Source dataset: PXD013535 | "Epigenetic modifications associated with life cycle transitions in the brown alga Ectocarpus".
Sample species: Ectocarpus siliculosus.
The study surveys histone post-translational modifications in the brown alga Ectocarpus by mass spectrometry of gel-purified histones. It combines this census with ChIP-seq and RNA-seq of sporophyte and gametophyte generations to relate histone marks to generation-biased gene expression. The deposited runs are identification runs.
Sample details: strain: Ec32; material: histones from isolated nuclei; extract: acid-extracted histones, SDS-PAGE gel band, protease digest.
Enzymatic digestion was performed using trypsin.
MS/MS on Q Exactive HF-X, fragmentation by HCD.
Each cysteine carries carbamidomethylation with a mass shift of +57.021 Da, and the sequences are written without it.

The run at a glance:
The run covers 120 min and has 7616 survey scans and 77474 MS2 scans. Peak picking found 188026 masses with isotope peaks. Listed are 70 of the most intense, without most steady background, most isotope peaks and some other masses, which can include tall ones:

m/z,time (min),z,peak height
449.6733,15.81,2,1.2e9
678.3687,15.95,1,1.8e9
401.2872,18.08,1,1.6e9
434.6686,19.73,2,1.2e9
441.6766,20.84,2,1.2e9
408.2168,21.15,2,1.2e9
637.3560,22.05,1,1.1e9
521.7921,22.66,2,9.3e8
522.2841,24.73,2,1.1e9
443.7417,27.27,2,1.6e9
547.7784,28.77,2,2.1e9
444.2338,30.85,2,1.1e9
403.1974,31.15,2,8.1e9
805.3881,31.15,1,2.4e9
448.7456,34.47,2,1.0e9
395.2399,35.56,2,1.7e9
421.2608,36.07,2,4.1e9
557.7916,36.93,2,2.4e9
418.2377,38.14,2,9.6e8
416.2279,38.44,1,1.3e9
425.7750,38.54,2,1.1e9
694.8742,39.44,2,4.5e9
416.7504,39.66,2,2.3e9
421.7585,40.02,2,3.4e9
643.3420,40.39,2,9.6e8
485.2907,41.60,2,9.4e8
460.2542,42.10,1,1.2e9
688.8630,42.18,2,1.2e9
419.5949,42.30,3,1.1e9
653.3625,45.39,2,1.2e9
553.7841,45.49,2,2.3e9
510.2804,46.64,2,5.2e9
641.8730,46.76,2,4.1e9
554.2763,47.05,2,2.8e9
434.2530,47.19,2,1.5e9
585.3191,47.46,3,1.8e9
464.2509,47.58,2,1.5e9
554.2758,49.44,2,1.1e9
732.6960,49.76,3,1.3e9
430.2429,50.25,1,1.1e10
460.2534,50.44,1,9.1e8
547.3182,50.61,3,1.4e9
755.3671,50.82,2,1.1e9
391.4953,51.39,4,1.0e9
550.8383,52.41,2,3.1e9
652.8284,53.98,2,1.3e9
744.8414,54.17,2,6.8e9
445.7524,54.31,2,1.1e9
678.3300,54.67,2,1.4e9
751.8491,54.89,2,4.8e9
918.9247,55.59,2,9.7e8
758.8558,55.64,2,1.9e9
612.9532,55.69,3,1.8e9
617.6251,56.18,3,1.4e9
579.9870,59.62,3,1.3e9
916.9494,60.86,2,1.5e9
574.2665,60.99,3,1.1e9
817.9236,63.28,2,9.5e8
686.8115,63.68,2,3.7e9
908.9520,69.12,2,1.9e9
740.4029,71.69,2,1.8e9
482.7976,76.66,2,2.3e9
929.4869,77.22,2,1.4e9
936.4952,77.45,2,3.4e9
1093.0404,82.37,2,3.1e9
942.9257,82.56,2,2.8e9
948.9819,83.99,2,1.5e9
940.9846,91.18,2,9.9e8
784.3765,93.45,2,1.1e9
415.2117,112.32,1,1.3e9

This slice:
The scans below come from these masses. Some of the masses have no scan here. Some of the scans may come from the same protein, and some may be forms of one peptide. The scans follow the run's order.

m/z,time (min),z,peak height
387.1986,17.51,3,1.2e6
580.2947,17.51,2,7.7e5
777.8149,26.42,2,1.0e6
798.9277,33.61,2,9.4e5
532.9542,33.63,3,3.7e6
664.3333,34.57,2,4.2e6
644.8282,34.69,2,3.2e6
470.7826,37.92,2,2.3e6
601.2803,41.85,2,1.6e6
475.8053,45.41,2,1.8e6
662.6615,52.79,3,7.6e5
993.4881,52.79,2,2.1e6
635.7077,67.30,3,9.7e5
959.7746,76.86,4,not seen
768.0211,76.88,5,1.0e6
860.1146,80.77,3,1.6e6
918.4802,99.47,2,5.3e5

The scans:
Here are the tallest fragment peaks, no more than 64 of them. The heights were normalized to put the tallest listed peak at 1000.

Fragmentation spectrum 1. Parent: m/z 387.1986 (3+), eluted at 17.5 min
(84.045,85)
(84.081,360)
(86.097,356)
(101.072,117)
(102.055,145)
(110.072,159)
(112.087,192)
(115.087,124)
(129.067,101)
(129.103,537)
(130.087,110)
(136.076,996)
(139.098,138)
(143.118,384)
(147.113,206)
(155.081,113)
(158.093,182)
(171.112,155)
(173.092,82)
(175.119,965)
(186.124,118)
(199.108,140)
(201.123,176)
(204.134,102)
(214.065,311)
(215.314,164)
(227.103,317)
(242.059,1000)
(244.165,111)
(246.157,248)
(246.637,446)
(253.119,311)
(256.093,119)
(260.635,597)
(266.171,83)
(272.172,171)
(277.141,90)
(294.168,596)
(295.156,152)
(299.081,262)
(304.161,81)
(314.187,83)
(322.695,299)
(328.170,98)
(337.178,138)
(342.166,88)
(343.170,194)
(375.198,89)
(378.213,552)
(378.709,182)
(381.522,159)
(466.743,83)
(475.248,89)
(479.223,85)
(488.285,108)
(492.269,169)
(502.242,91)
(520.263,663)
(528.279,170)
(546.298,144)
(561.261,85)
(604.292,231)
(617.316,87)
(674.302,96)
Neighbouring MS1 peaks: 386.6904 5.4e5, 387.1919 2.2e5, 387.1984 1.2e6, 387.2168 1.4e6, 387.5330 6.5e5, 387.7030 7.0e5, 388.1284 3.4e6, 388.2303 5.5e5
Peaks accounted for: 84.045 (Imm-E-H2O), 86.097 (Imm-L/I), 102.055 (Imm-E), 112.087 (Imm-R-NH3), 158.093 (y1-NH3), 175.119 (y1), 277.141 (b5-H2O^2+), 295.156 (y4^2+), 304.161 (y2), 343.170 (b3), 381.522 (p-NH3^3+), 502.242 (y8^2+)
Leading candidate: RGELDREER
Confidence: 0.99
Could also be: -
Protein: Acetolactate synthase (ilvB, A0A6G6D7I7)

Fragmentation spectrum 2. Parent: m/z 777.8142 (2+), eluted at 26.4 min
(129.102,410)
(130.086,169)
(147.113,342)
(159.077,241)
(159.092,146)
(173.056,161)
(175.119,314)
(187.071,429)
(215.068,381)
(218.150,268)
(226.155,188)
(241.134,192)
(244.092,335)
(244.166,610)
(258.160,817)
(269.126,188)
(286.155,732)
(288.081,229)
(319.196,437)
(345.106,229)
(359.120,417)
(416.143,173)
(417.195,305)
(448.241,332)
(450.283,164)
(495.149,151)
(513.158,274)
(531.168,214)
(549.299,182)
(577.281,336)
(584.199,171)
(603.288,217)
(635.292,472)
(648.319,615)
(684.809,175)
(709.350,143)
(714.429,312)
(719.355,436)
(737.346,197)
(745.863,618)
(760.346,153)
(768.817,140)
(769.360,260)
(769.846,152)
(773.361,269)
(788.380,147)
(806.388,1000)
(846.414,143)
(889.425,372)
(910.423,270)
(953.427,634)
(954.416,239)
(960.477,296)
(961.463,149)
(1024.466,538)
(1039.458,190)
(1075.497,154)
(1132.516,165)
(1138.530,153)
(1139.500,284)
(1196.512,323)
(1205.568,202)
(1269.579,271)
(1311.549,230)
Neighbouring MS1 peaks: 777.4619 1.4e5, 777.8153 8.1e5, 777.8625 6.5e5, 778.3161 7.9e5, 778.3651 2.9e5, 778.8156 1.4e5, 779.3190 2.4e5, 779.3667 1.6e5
Peaks accounted for: 129.102 (y1-H2O), 130.086 (y1-NH3), 147.113 (y1), 159.077 (a2), 173.056 (int(DG)), 187.071 (b2), 218.150 (y2), 244.092 (b3), 288.081 (int(DGD)), 319.196 (y3), 345.106 (int(DGDG)), 359.120 (b4), 416.143 (b5), 448.241 (y4), 513.158 (b6-H2O), 531.168 (b6), 577.281 (y5), 584.199 (b7-H2O), 648.319 (y6), 719.355 (y7), 768.817 (p-H2O^2+), 788.380 (y8-H2O), 806.388 (y8), 889.425 (y9-CH4SO), 953.427 (y9), 1024.466 (y10), 1075.497 (y11-CH4SO), 1132.516 (y12-CH4SO), 1139.500 (y11), 1196.512 (y12), 1311.549 (y13)
Leading candidate: ADGDGDAM[+15.9949]SAAEETAK
Confidence: 0.99
Could also be: -
Protein: Uncharacterized protein (Esi_0029_0073, D7FVB7)

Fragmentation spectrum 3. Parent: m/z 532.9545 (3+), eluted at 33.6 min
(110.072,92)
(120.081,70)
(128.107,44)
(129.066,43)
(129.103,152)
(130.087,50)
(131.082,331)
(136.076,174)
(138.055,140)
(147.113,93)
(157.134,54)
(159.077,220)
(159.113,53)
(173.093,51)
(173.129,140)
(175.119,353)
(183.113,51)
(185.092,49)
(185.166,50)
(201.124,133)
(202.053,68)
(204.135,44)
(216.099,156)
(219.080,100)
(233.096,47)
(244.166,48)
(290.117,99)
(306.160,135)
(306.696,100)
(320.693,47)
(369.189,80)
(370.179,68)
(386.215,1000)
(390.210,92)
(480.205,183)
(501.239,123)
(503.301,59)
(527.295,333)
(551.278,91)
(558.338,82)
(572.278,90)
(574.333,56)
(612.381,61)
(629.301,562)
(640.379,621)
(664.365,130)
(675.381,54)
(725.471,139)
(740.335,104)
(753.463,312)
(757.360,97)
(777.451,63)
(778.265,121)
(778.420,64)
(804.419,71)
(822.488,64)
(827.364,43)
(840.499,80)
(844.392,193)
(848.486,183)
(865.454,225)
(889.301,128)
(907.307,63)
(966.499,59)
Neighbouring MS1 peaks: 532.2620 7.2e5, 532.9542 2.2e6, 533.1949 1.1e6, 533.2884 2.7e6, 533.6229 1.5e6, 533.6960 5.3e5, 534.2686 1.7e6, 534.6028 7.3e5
Peaks accounted for: 129.066 (int(GA)), 173.129 (int(IS-CO)), 175.119 (y1), 183.113 (int(IS-H2O)), 201.124 (int(IS)), 216.099 (int(SQ)), 320.693 (b5^2+), 369.189 (y3-NH3), 370.179 (y7-H2O^2+), 386.215 (y3), 501.239 (y4), 527.295 (b4), 572.278 (y5), 612.381 (a5), 629.301 (y6), 640.379 (b5), 725.471 (a6), 740.335 (y7-NH3), 753.463 (b6), 757.360 (y7), 822.488 (b7-H2O), 827.364 (y8-NH3), 840.499 (b7), 844.392 (y8)
Leading candidate: LRQELISQGADPNR
Confidence: 0.99
Could also be: -
Protein: Uncharacterized protein (Esi_0029_0073, D7FVB7)

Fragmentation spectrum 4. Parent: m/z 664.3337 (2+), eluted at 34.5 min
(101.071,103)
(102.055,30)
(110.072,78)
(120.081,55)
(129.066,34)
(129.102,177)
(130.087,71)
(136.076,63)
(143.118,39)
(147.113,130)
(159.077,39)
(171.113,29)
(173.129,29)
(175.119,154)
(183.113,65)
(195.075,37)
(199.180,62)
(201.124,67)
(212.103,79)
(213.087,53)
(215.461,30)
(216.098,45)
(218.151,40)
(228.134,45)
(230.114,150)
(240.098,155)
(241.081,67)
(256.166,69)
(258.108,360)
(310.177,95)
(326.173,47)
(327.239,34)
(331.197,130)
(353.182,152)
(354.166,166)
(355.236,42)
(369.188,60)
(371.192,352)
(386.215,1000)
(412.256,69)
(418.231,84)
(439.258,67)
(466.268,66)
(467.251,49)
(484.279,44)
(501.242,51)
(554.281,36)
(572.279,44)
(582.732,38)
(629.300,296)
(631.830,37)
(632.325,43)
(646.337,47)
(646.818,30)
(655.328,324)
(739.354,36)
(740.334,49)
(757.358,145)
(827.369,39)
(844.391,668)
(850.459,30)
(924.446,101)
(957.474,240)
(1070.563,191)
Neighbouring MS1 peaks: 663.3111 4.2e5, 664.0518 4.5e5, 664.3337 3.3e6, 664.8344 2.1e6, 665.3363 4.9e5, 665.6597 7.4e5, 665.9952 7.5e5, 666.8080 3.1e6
Against scan 3, this peptide measures about 269.19 Da lighter. Recurring here: scan 3's y1, y3, y4, y5, y6, y7 and y8. Shifted by that mass: scan 3's b4 to 258.108 (b2 here), b5 to 371.192 (b3 here), b6 to 484.279 (b4 here).
Peaks accounted for: 101.071 (a1), 102.055 (Imm-E), 129.066 (int(GA)), 173.129 (int(IS-CO)), 175.119 (y1), 183.113 (int(IS-H2O)), 201.124 (int(IS)), 212.103 (int(PN)), 213.087 (int(DP)), 216.098 (int(SQ)), 230.114 (a2), 240.098 (b2-H2O), 241.081 (b2-NH3), 258.108 (b2), 353.182 (b3-H2O), 354.166 (b3-NH3), 369.188 (y3-NH3), 371.192 (b3), 386.215 (y3), 466.268 (b4-H2O), 467.251 (b4-NH3), 484.279 (b4), 501.242 (y4), 554.281 (b5-NH3), 572.279 (y5), 629.300 (y6), 655.328 (p-H2O^2+), 740.334 (y7-NH3), 757.358 (y7), 827.369 (y8-NH3), 844.391 (y8), 924.446 (b9-H2O), 957.474 (y9), 1070.563 (y10)
Leading candidate: QELISQGADPNR
Confidence: 0.99
Could also be: -
Protein: Uncharacterized protein (Esi_0029_0073, D7FVB7)

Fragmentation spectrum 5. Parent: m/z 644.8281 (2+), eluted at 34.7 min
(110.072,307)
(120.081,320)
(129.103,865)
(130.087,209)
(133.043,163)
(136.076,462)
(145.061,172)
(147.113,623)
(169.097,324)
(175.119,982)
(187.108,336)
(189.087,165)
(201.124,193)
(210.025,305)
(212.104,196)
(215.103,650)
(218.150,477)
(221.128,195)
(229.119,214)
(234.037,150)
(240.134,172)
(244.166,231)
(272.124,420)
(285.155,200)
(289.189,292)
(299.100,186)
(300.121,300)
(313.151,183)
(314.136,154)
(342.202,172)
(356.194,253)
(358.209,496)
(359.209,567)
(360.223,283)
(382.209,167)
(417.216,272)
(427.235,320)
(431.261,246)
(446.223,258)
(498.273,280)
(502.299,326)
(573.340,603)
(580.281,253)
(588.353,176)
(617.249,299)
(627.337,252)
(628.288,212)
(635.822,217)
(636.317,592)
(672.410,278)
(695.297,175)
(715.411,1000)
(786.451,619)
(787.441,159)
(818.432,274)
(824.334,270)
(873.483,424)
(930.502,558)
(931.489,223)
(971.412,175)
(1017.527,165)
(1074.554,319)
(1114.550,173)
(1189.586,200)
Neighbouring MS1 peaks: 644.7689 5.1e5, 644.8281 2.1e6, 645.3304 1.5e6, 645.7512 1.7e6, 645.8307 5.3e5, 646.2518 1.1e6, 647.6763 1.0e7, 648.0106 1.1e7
Peaks accounted for: 129.103 (y1-H2O), 130.087 (y1-NH3), 145.061 (int(GS)), 147.113 (y1), 187.108 (a2), 201.124 (y2-NH3), 215.103 (b2), 218.150 (y2), 272.124 (b3), 285.155 (int(AAAA)), 289.189 (y3), 358.209 (y9^2+), 360.223 (y4), 431.261 (y5), 502.299 (y6), 573.340 (y7), 635.822 (p-H2O^2+), 636.317 (p-NH3^2+), 715.411 (y9), 786.451 (y10), 873.483 (y11), 930.502 (y12), 1017.527 (y13), 1074.554 (y14), 1189.586 (y15)
Leading candidate: VDGSGSAAAAAAAAAK
Confidence: 0.99
Could also be: -
Protein: Uncharacterized protein (Esi_0438_0010, D7G171)

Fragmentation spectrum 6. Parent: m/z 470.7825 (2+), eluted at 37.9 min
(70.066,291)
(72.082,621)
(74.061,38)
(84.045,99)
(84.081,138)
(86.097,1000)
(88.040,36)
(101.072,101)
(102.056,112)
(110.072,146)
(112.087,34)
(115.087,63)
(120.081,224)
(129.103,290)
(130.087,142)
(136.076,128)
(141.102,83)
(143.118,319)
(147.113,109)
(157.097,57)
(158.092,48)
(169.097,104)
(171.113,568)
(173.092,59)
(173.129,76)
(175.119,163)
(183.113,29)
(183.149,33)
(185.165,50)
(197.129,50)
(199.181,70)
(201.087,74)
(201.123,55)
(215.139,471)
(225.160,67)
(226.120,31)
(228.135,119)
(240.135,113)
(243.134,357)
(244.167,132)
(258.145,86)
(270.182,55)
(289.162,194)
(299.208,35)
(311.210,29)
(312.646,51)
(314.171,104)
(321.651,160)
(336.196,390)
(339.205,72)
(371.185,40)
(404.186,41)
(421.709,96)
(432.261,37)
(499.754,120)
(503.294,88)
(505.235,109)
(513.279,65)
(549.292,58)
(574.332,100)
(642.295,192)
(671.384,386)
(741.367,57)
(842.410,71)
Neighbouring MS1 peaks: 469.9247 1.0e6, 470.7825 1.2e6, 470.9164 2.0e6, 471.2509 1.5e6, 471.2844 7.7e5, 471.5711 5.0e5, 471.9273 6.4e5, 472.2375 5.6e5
Peaks accounted for: 70.066 (Imm-P), 72.082 (Imm-V), 112.087 (Imm-R-NH3), 143.118 (a2), 158.092 (y1-NH3), 171.113 (b2), 175.119 (y1), 240.135 (int(PAA)), 258.145 (int(AVS)), 270.182 (b3), 336.196 (y7^2+), 339.205 (int(AVPA)), 432.261 (y4), 503.294 (y5), 574.332 (y6), 671.384 (y7)
Leading candidate: VAVPAAVSAR
Confidence: 0.90
Could also be: -
Protein: Uncharacterized protein (Esi_0438_0010, D7G171)

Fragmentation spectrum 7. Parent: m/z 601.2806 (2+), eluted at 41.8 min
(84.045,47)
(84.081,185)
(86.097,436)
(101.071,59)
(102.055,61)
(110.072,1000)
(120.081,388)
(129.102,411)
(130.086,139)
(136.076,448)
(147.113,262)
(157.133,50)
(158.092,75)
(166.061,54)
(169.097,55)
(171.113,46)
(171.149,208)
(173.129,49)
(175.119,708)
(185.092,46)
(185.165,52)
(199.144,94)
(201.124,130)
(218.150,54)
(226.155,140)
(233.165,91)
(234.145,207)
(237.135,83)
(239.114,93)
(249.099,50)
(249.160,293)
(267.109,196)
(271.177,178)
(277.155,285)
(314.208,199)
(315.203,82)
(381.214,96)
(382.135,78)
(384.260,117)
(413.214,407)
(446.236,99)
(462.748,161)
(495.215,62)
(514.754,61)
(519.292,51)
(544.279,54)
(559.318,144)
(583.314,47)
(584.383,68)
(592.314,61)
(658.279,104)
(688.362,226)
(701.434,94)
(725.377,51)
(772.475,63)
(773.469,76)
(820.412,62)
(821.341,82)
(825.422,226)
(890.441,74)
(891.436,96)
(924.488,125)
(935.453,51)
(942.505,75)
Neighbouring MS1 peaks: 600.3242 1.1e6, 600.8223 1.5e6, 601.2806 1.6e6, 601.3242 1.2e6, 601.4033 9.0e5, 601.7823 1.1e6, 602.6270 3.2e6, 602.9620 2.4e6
Peaks accounted for: 84.045 (Imm-E-H2O), 84.081 (Imm-K-NH3), 86.097 (Imm-L/I), 102.055 (Imm-E), 110.072 (Imm-H), 120.081 (Imm-F), 129.102 (y1-H2O), 130.086 (y1-NH3), 136.076 (Imm-Y), 147.113 (y1), 234.145 (y2), 239.114 (a2), 249.099 (b2-H2O), 267.109 (b2), 381.214 (y3), 382.135 (b3), 495.215 (b4), 544.279 (y4), 658.279 (b5), 820.412 (y6), 821.341 (b6), 935.453 (y7)
Leading candidate: HEDIYYFSK
Confidence: 0.99
Could also be: -
Protein: Acetolactate synthase (ilvB, A0A6G6D7I7)

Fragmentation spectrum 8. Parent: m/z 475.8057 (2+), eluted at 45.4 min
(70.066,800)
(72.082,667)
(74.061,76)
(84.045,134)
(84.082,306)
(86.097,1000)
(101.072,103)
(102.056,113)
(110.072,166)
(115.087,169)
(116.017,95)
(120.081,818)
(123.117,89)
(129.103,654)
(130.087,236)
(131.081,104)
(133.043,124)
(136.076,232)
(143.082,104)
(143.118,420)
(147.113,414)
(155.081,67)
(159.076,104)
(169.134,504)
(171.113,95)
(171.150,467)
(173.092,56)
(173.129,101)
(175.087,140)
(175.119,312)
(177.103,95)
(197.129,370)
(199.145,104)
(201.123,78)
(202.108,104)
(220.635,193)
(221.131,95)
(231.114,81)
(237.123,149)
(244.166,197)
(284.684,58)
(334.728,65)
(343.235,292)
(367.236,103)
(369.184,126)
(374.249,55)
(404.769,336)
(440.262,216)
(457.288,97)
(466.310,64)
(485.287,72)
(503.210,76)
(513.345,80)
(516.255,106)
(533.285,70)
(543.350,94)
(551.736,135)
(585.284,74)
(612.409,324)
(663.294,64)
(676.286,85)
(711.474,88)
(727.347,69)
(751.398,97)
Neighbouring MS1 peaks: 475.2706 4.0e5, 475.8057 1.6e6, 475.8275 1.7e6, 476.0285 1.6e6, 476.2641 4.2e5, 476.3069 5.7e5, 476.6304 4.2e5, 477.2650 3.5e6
Peaks accounted for: 70.066 (Imm-P), 72.082 (Imm-V), 84.082 (Imm-K-NH3), 115.087 (a2), 129.103 (y1-H2O), 130.087 (y1-NH3), 143.082 (b2), 147.113 (y1), 343.235 (y3), 367.236 (int(APVV)), 404.769 (y8^2+), 513.345 (y5), 612.409 (y6), 711.474 (y7)
Leading candidate: AAPVVAVPVK
Confidence: 0.99
Could also be: -
Protein: Uncharacterized protein (Esi_0438_0010, D7G171)

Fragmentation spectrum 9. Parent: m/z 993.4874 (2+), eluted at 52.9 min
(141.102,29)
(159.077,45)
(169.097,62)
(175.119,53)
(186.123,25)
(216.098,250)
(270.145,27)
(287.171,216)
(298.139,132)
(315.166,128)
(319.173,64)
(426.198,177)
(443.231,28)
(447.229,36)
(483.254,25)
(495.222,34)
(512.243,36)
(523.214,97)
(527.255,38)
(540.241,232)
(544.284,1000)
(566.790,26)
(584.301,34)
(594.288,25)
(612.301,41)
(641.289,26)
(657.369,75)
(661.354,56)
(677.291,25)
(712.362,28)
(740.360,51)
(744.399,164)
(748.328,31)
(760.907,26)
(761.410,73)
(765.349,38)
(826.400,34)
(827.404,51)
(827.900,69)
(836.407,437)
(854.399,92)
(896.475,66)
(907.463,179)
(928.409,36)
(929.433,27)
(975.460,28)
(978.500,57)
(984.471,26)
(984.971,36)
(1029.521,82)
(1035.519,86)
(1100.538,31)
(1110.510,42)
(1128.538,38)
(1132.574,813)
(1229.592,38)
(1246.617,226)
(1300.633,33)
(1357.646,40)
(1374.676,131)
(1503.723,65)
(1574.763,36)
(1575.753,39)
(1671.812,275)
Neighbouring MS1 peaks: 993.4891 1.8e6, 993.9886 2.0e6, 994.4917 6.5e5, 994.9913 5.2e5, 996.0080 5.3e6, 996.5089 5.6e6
Peaks accounted for: 141.102 (int(PA-CO)), 159.077 (b2), 169.097 (int(PA)), 175.119 (y1), 216.098 (b3), 287.171 (a4), 298.139 (int(PAE)), 315.166 (b4), 319.173 (y3), 426.198 (int(PAEQ)), 447.229 (y5), 483.254 (b6), 527.255 (y6-NH3), 540.241 (int(PAEQN)), 544.284 (y6), 566.790 (y12^2+), 584.301 (a7), 594.288 (b7-H2O), 612.301 (b7), 657.369 (y7), 712.362 (a8), 740.360 (b8), 744.399 (y8), 826.400 (a9), 827.404 (y17-H2O^2+), 827.900 (y17-NH3^2+), 836.407 (y17^2+), 854.399 (b9), 907.463 (y9), 978.500 (y10), 984.971 (p-NH3^2+), 1035.519 (y11), 1132.574 (y12), 1229.592 (y13-NH3), 1246.617 (y13), 1357.646 (y14-NH3), 1374.676 (y14), 1503.723 (y15), 1574.763 (y16), 1575.753 (y16 iso1), 1671.812 (y17)
Leading candidate: TGGVPAEQNPGAYSIPGAGSR
Confidence: 0.99
Could also be: -
Protein: HECT-type E3 ubiquitin transferase (Esi_0163_0054, D7FM40)

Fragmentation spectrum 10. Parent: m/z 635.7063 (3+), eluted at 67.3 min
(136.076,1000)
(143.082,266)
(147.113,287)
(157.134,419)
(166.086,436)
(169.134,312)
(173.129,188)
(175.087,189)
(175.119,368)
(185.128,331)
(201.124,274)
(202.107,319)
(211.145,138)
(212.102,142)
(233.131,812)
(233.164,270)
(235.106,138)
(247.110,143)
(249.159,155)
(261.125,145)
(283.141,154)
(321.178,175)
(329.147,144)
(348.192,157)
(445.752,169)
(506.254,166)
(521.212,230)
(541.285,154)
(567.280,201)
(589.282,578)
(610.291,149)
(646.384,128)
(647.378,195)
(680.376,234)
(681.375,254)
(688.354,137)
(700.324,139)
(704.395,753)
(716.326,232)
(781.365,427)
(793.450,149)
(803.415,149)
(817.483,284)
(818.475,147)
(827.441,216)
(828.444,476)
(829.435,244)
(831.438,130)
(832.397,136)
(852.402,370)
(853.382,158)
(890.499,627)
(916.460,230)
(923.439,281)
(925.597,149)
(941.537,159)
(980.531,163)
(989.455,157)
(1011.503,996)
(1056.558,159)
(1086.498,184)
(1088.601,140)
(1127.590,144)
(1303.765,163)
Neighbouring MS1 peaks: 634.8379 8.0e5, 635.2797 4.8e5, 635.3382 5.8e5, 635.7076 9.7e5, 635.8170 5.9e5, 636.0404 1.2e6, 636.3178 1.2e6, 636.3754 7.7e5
Peaks accounted for: 136.076 (Imm-Y), 147.113 (y1), 173.129 (a2), 201.124 (b2), 321.178 (y3), 647.378 (y7), 704.395 (y8), 817.483 (y9), 1303.765 (y13)
Leading candidate: LSVSSKPLLYIGGGVISSK
Confidence: 0.90
Could also be: -
Protein: Acetolactate synthase (ilvB, A0A6G6D7I7)

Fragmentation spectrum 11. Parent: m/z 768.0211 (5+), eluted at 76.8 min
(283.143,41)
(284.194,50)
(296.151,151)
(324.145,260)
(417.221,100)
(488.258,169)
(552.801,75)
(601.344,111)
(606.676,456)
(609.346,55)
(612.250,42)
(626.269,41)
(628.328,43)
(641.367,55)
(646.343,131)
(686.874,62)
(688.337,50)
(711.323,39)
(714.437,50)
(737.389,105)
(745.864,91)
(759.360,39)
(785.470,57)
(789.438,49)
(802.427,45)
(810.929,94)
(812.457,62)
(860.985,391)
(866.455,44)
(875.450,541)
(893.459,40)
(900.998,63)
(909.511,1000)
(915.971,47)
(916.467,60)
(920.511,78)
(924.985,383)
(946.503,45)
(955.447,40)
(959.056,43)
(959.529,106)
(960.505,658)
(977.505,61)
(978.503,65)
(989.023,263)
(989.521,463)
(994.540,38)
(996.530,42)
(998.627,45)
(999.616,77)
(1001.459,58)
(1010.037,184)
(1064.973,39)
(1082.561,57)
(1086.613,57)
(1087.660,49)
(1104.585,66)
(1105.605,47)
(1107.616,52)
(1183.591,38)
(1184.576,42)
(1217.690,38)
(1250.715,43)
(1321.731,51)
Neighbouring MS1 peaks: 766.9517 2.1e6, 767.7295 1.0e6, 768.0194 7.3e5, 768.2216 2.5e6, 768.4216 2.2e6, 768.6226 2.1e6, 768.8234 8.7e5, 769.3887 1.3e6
Peaks accounted for: 283.143 (int(PQG)), 417.221 (y4), 488.258 (y5), 601.344 (y6), 606.676 (y18^3+), 641.367 (b5), 686.874 (b12^2+), 737.389 (b13^2+), 785.470 (y8), 810.929 (b14^2+), 812.457 (y16^2+), 860.985 (y17^2+), 875.450 (b15^2+), 900.998 (y18-NH3^2+), 909.511 (y18^2+), 915.971 (b16-H2O^2+), 916.467 (b16-NH3^2+), 924.985 (b16^2+), 960.505 (b17^2+), 977.505 (b9-NH3), 978.503 (b9-NH3 iso1), 994.540 (b9), 1010.037 (b18^2+), 1107.616 (b10)
Leading candidate: IRLEEPQGALHQTFEVAVPPGVRPGQPFALIAGGQR
Confidence: 0.90
Could also be: -
Protein: HECT-type E3 ubiquitin transferase (Esi_0163_0054, D7FM40)

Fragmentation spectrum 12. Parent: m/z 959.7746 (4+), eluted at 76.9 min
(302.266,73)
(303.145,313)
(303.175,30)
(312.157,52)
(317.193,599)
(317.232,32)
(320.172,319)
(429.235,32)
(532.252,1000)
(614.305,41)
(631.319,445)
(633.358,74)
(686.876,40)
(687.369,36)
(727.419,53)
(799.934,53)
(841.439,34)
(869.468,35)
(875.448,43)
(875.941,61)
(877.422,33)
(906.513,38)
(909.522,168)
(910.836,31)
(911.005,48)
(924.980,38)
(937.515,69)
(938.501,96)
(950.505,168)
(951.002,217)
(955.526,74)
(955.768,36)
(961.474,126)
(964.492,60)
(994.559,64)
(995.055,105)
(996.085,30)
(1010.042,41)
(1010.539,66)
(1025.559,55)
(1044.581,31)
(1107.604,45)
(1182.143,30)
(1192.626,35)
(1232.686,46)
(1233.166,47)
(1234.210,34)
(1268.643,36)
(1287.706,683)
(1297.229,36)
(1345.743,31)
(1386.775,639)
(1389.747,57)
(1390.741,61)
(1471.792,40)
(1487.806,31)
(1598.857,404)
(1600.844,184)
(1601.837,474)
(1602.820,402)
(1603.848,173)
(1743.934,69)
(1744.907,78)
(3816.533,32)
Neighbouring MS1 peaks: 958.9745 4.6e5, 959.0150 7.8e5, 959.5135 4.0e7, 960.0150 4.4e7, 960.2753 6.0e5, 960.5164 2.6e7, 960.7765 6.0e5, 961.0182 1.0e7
Same neutral mass as scan 11, in a different charge state and at about the same time. Recurring here: that scan's b10, b12^2+, b15^2+, b16^2+, b18^2+ and y18^2+.
Peaks accounted for: 303.175 (y2), 686.876 (b12^2+), 875.448 (b15^2+), 909.522 (y18^2+), 924.980 (b16^2+), 955.526 (p-NH3^4+), 994.559 (y20^2+), 995.055 (y20^2+ iso1), 1010.042 (b18^2+), 1010.539 (b18^2+ iso1), 1107.604 (b10), 1182.143 (y23^2+), 1232.686 (y24^2+), 1287.706 (y25-H2O^2+), 1602.820 (b14-H2O), 1603.848 (b14-NH3)
Leading candidate: IRLEEPQGALHQTFEVAVPPGVRPGQPFALIAGGQR
Confidence: 0.60
Could also be: anything else [0.40]
Protein: HECT-type E3 ubiquitin transferase (Esi_0163_0054, D7FM40), if the peptide is right
Probable second peptide in the scan: YRPDVPILAFTAAADAAR (2+), giving 317.193 (y3), 320.172 (b2), 532.252 (b4), 631.319 (b5), 1386.775 (y14), 1598.857 (y16), 1601.837 (b15)

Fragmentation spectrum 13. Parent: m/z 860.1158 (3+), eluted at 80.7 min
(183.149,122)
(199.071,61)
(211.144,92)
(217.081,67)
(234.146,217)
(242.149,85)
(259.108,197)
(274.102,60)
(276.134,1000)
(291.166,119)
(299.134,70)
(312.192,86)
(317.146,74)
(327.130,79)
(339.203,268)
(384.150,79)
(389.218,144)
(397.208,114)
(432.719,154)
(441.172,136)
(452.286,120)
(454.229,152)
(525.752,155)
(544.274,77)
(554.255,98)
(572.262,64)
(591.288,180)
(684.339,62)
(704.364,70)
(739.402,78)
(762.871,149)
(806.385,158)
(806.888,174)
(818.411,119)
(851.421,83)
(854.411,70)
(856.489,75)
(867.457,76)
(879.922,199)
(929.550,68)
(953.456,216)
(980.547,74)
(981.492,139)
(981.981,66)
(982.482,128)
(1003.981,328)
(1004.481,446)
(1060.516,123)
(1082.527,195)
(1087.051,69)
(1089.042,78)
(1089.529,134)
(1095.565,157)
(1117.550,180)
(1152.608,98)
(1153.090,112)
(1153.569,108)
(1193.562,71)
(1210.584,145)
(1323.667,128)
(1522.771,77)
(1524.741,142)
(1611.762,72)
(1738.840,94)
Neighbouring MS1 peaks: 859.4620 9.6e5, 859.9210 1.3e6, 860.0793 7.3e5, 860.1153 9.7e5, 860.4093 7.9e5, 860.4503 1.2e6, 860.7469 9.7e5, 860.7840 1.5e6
Peaks accounted for: 259.108 (b2-NH3), 276.134 (b2), 291.166 (y3), 339.203 (int(QLP)), 389.218 (b3), 452.286 (int(QLPI)), 454.229 (y4), 591.288 (y5), 818.411 (y7), 981.981 (y17-NH3^2+), 982.482 (y17-NH3^2+ iso1), 1082.527 (y9), 1087.051 (y19-NH3^2+), 1095.565 (y19^2+), 1193.562 (y10-NH3), 1210.584 (y10), 1323.667 (y11), 1522.771 (y13), 1738.840 (y15)
Leading candidate: FQLPIQLSEAQLQTYNIHYSGK
Confidence: 0.99
Could also be: -
Protein: HECT-type E3 ubiquitin transferase (Esi_0163_0054, D7FM40)

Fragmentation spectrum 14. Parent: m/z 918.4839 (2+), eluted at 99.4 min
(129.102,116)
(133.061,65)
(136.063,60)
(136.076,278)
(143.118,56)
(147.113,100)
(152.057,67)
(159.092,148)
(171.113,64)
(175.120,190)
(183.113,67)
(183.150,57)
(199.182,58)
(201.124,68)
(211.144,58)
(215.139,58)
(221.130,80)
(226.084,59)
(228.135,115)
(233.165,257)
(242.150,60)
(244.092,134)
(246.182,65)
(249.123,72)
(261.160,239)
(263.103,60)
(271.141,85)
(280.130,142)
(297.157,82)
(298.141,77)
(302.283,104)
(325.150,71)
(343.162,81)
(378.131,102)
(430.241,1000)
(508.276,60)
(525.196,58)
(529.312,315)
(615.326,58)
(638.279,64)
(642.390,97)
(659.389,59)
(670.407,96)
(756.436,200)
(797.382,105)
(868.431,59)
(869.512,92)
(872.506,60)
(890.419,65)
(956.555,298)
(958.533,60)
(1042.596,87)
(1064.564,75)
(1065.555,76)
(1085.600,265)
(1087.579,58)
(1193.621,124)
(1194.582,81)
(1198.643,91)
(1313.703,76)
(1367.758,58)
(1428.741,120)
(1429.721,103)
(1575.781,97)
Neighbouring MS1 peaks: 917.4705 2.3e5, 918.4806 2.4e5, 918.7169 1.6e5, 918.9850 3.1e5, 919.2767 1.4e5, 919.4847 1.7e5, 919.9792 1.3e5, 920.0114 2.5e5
Peaks accounted for: 175.120 (y1), 183.113 (int(SL-H2O)), 201.124 (int(SL)), 228.135 (int(LN)), 233.165 (a2), 261.160 (b2), 263.103 (int(FD)), 378.131 (int(FDD)), 430.241 (y4), 525.196 (int(FFDD)), 529.312 (y5), 638.279 (b5), 642.390 (y6), 756.436 (y7), 869.512 (y8), 956.555 (y9), 1085.600 (y10), 1194.582 (b10), 1313.703 (y12), 1428.741 (y13), 1575.781 (y14)
Leading candidate: LFFDDLESLNIVPASR
Confidence: 0.99
Could also be: -
Protein: Cysteine--tRNA ligase (CYSRS, D7FX39)

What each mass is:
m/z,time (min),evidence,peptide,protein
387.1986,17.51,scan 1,RGELDREER,ilvB
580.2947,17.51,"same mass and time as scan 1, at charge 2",RGELDREER,ilvB
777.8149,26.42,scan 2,ADGDGDAM[+15.9949]SAAEETAK,Uncharacterized protein (D7FVB7)
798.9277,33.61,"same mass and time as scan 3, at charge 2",LRQELISQGADPNR,Uncharacterized protein (D7FVB7)
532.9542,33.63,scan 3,LRQELISQGADPNR,Uncharacterized protein (D7FVB7)
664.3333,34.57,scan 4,QELISQGADPNR,Uncharacterized protein (D7FVB7)
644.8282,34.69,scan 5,VDGSGSAAAAAAAAAK,Uncharacterized protein (D7G171)
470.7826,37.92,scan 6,VAVPAAVSAR,Uncharacterized protein (D7G171)
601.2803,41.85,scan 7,HEDIYYFSK,ilvB
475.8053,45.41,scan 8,AAPVVAVPVK,Uncharacterized protein (D7G171)
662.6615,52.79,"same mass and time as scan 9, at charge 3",TGGVPAEQNPGAYSIPGAGSR,HECT-type E3 ubiquitin transferase (D7FM40)
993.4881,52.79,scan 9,TGGVPAEQNPGAYSIPGAGSR,HECT-type E3 ubiquitin transferase (D7FM40)
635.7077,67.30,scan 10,LSVSSKPLLYIGGGVISSK,ilvB
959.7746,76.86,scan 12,IRLEEPQGALHQTFEVAVPPGVRPGQPFALIAGGQR (uncertain),"HECT-type E3 ubiquitin transferase (D7FM40), if the peptide is right"
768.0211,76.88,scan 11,IRLEEPQGALHQTFEVAVPPGVRPGQPFALIAGGQR,HECT-type E3 ubiquitin transferase (D7FM40)
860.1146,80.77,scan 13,FQLPIQLSEAQLQTYNIHYSGK,HECT-type E3 ubiquitin transferase (D7FM40)
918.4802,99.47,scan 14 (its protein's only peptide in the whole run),LFFDDLESLNIVPASR,CYSRS (rests on one peptide)

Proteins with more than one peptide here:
- Scans 1, 7 and 10: 3 peptides of Acetolactate synthase (ilvB, A0A6G6D7I7). These scans cover residues 44-52, 75-83 and 333-351 of its 738 residues.
- Scans 2, 3 and 4: 3 peptides of Uncharacterized protein (Esi_0029_0073, D7FVB7). These scans cover residues 31-46 and 103-116 of its 142 residues.
- Scans 5, 6 and 8: 3 peptides of Uncharacterized protein (Esi_0438_0010, D7G171). These scans cover residues 676-685, 769-784 and 802-811 of its 932 residues.
- Scans 9, 11 and 13: 3 peptides of HECT-type E3 ubiquitin transferase (Esi_0163_0054, D7FM40). These scans cover residues 52-72, 175-210 and 227-248 of its 751 residues. Scan 12 may belong here too.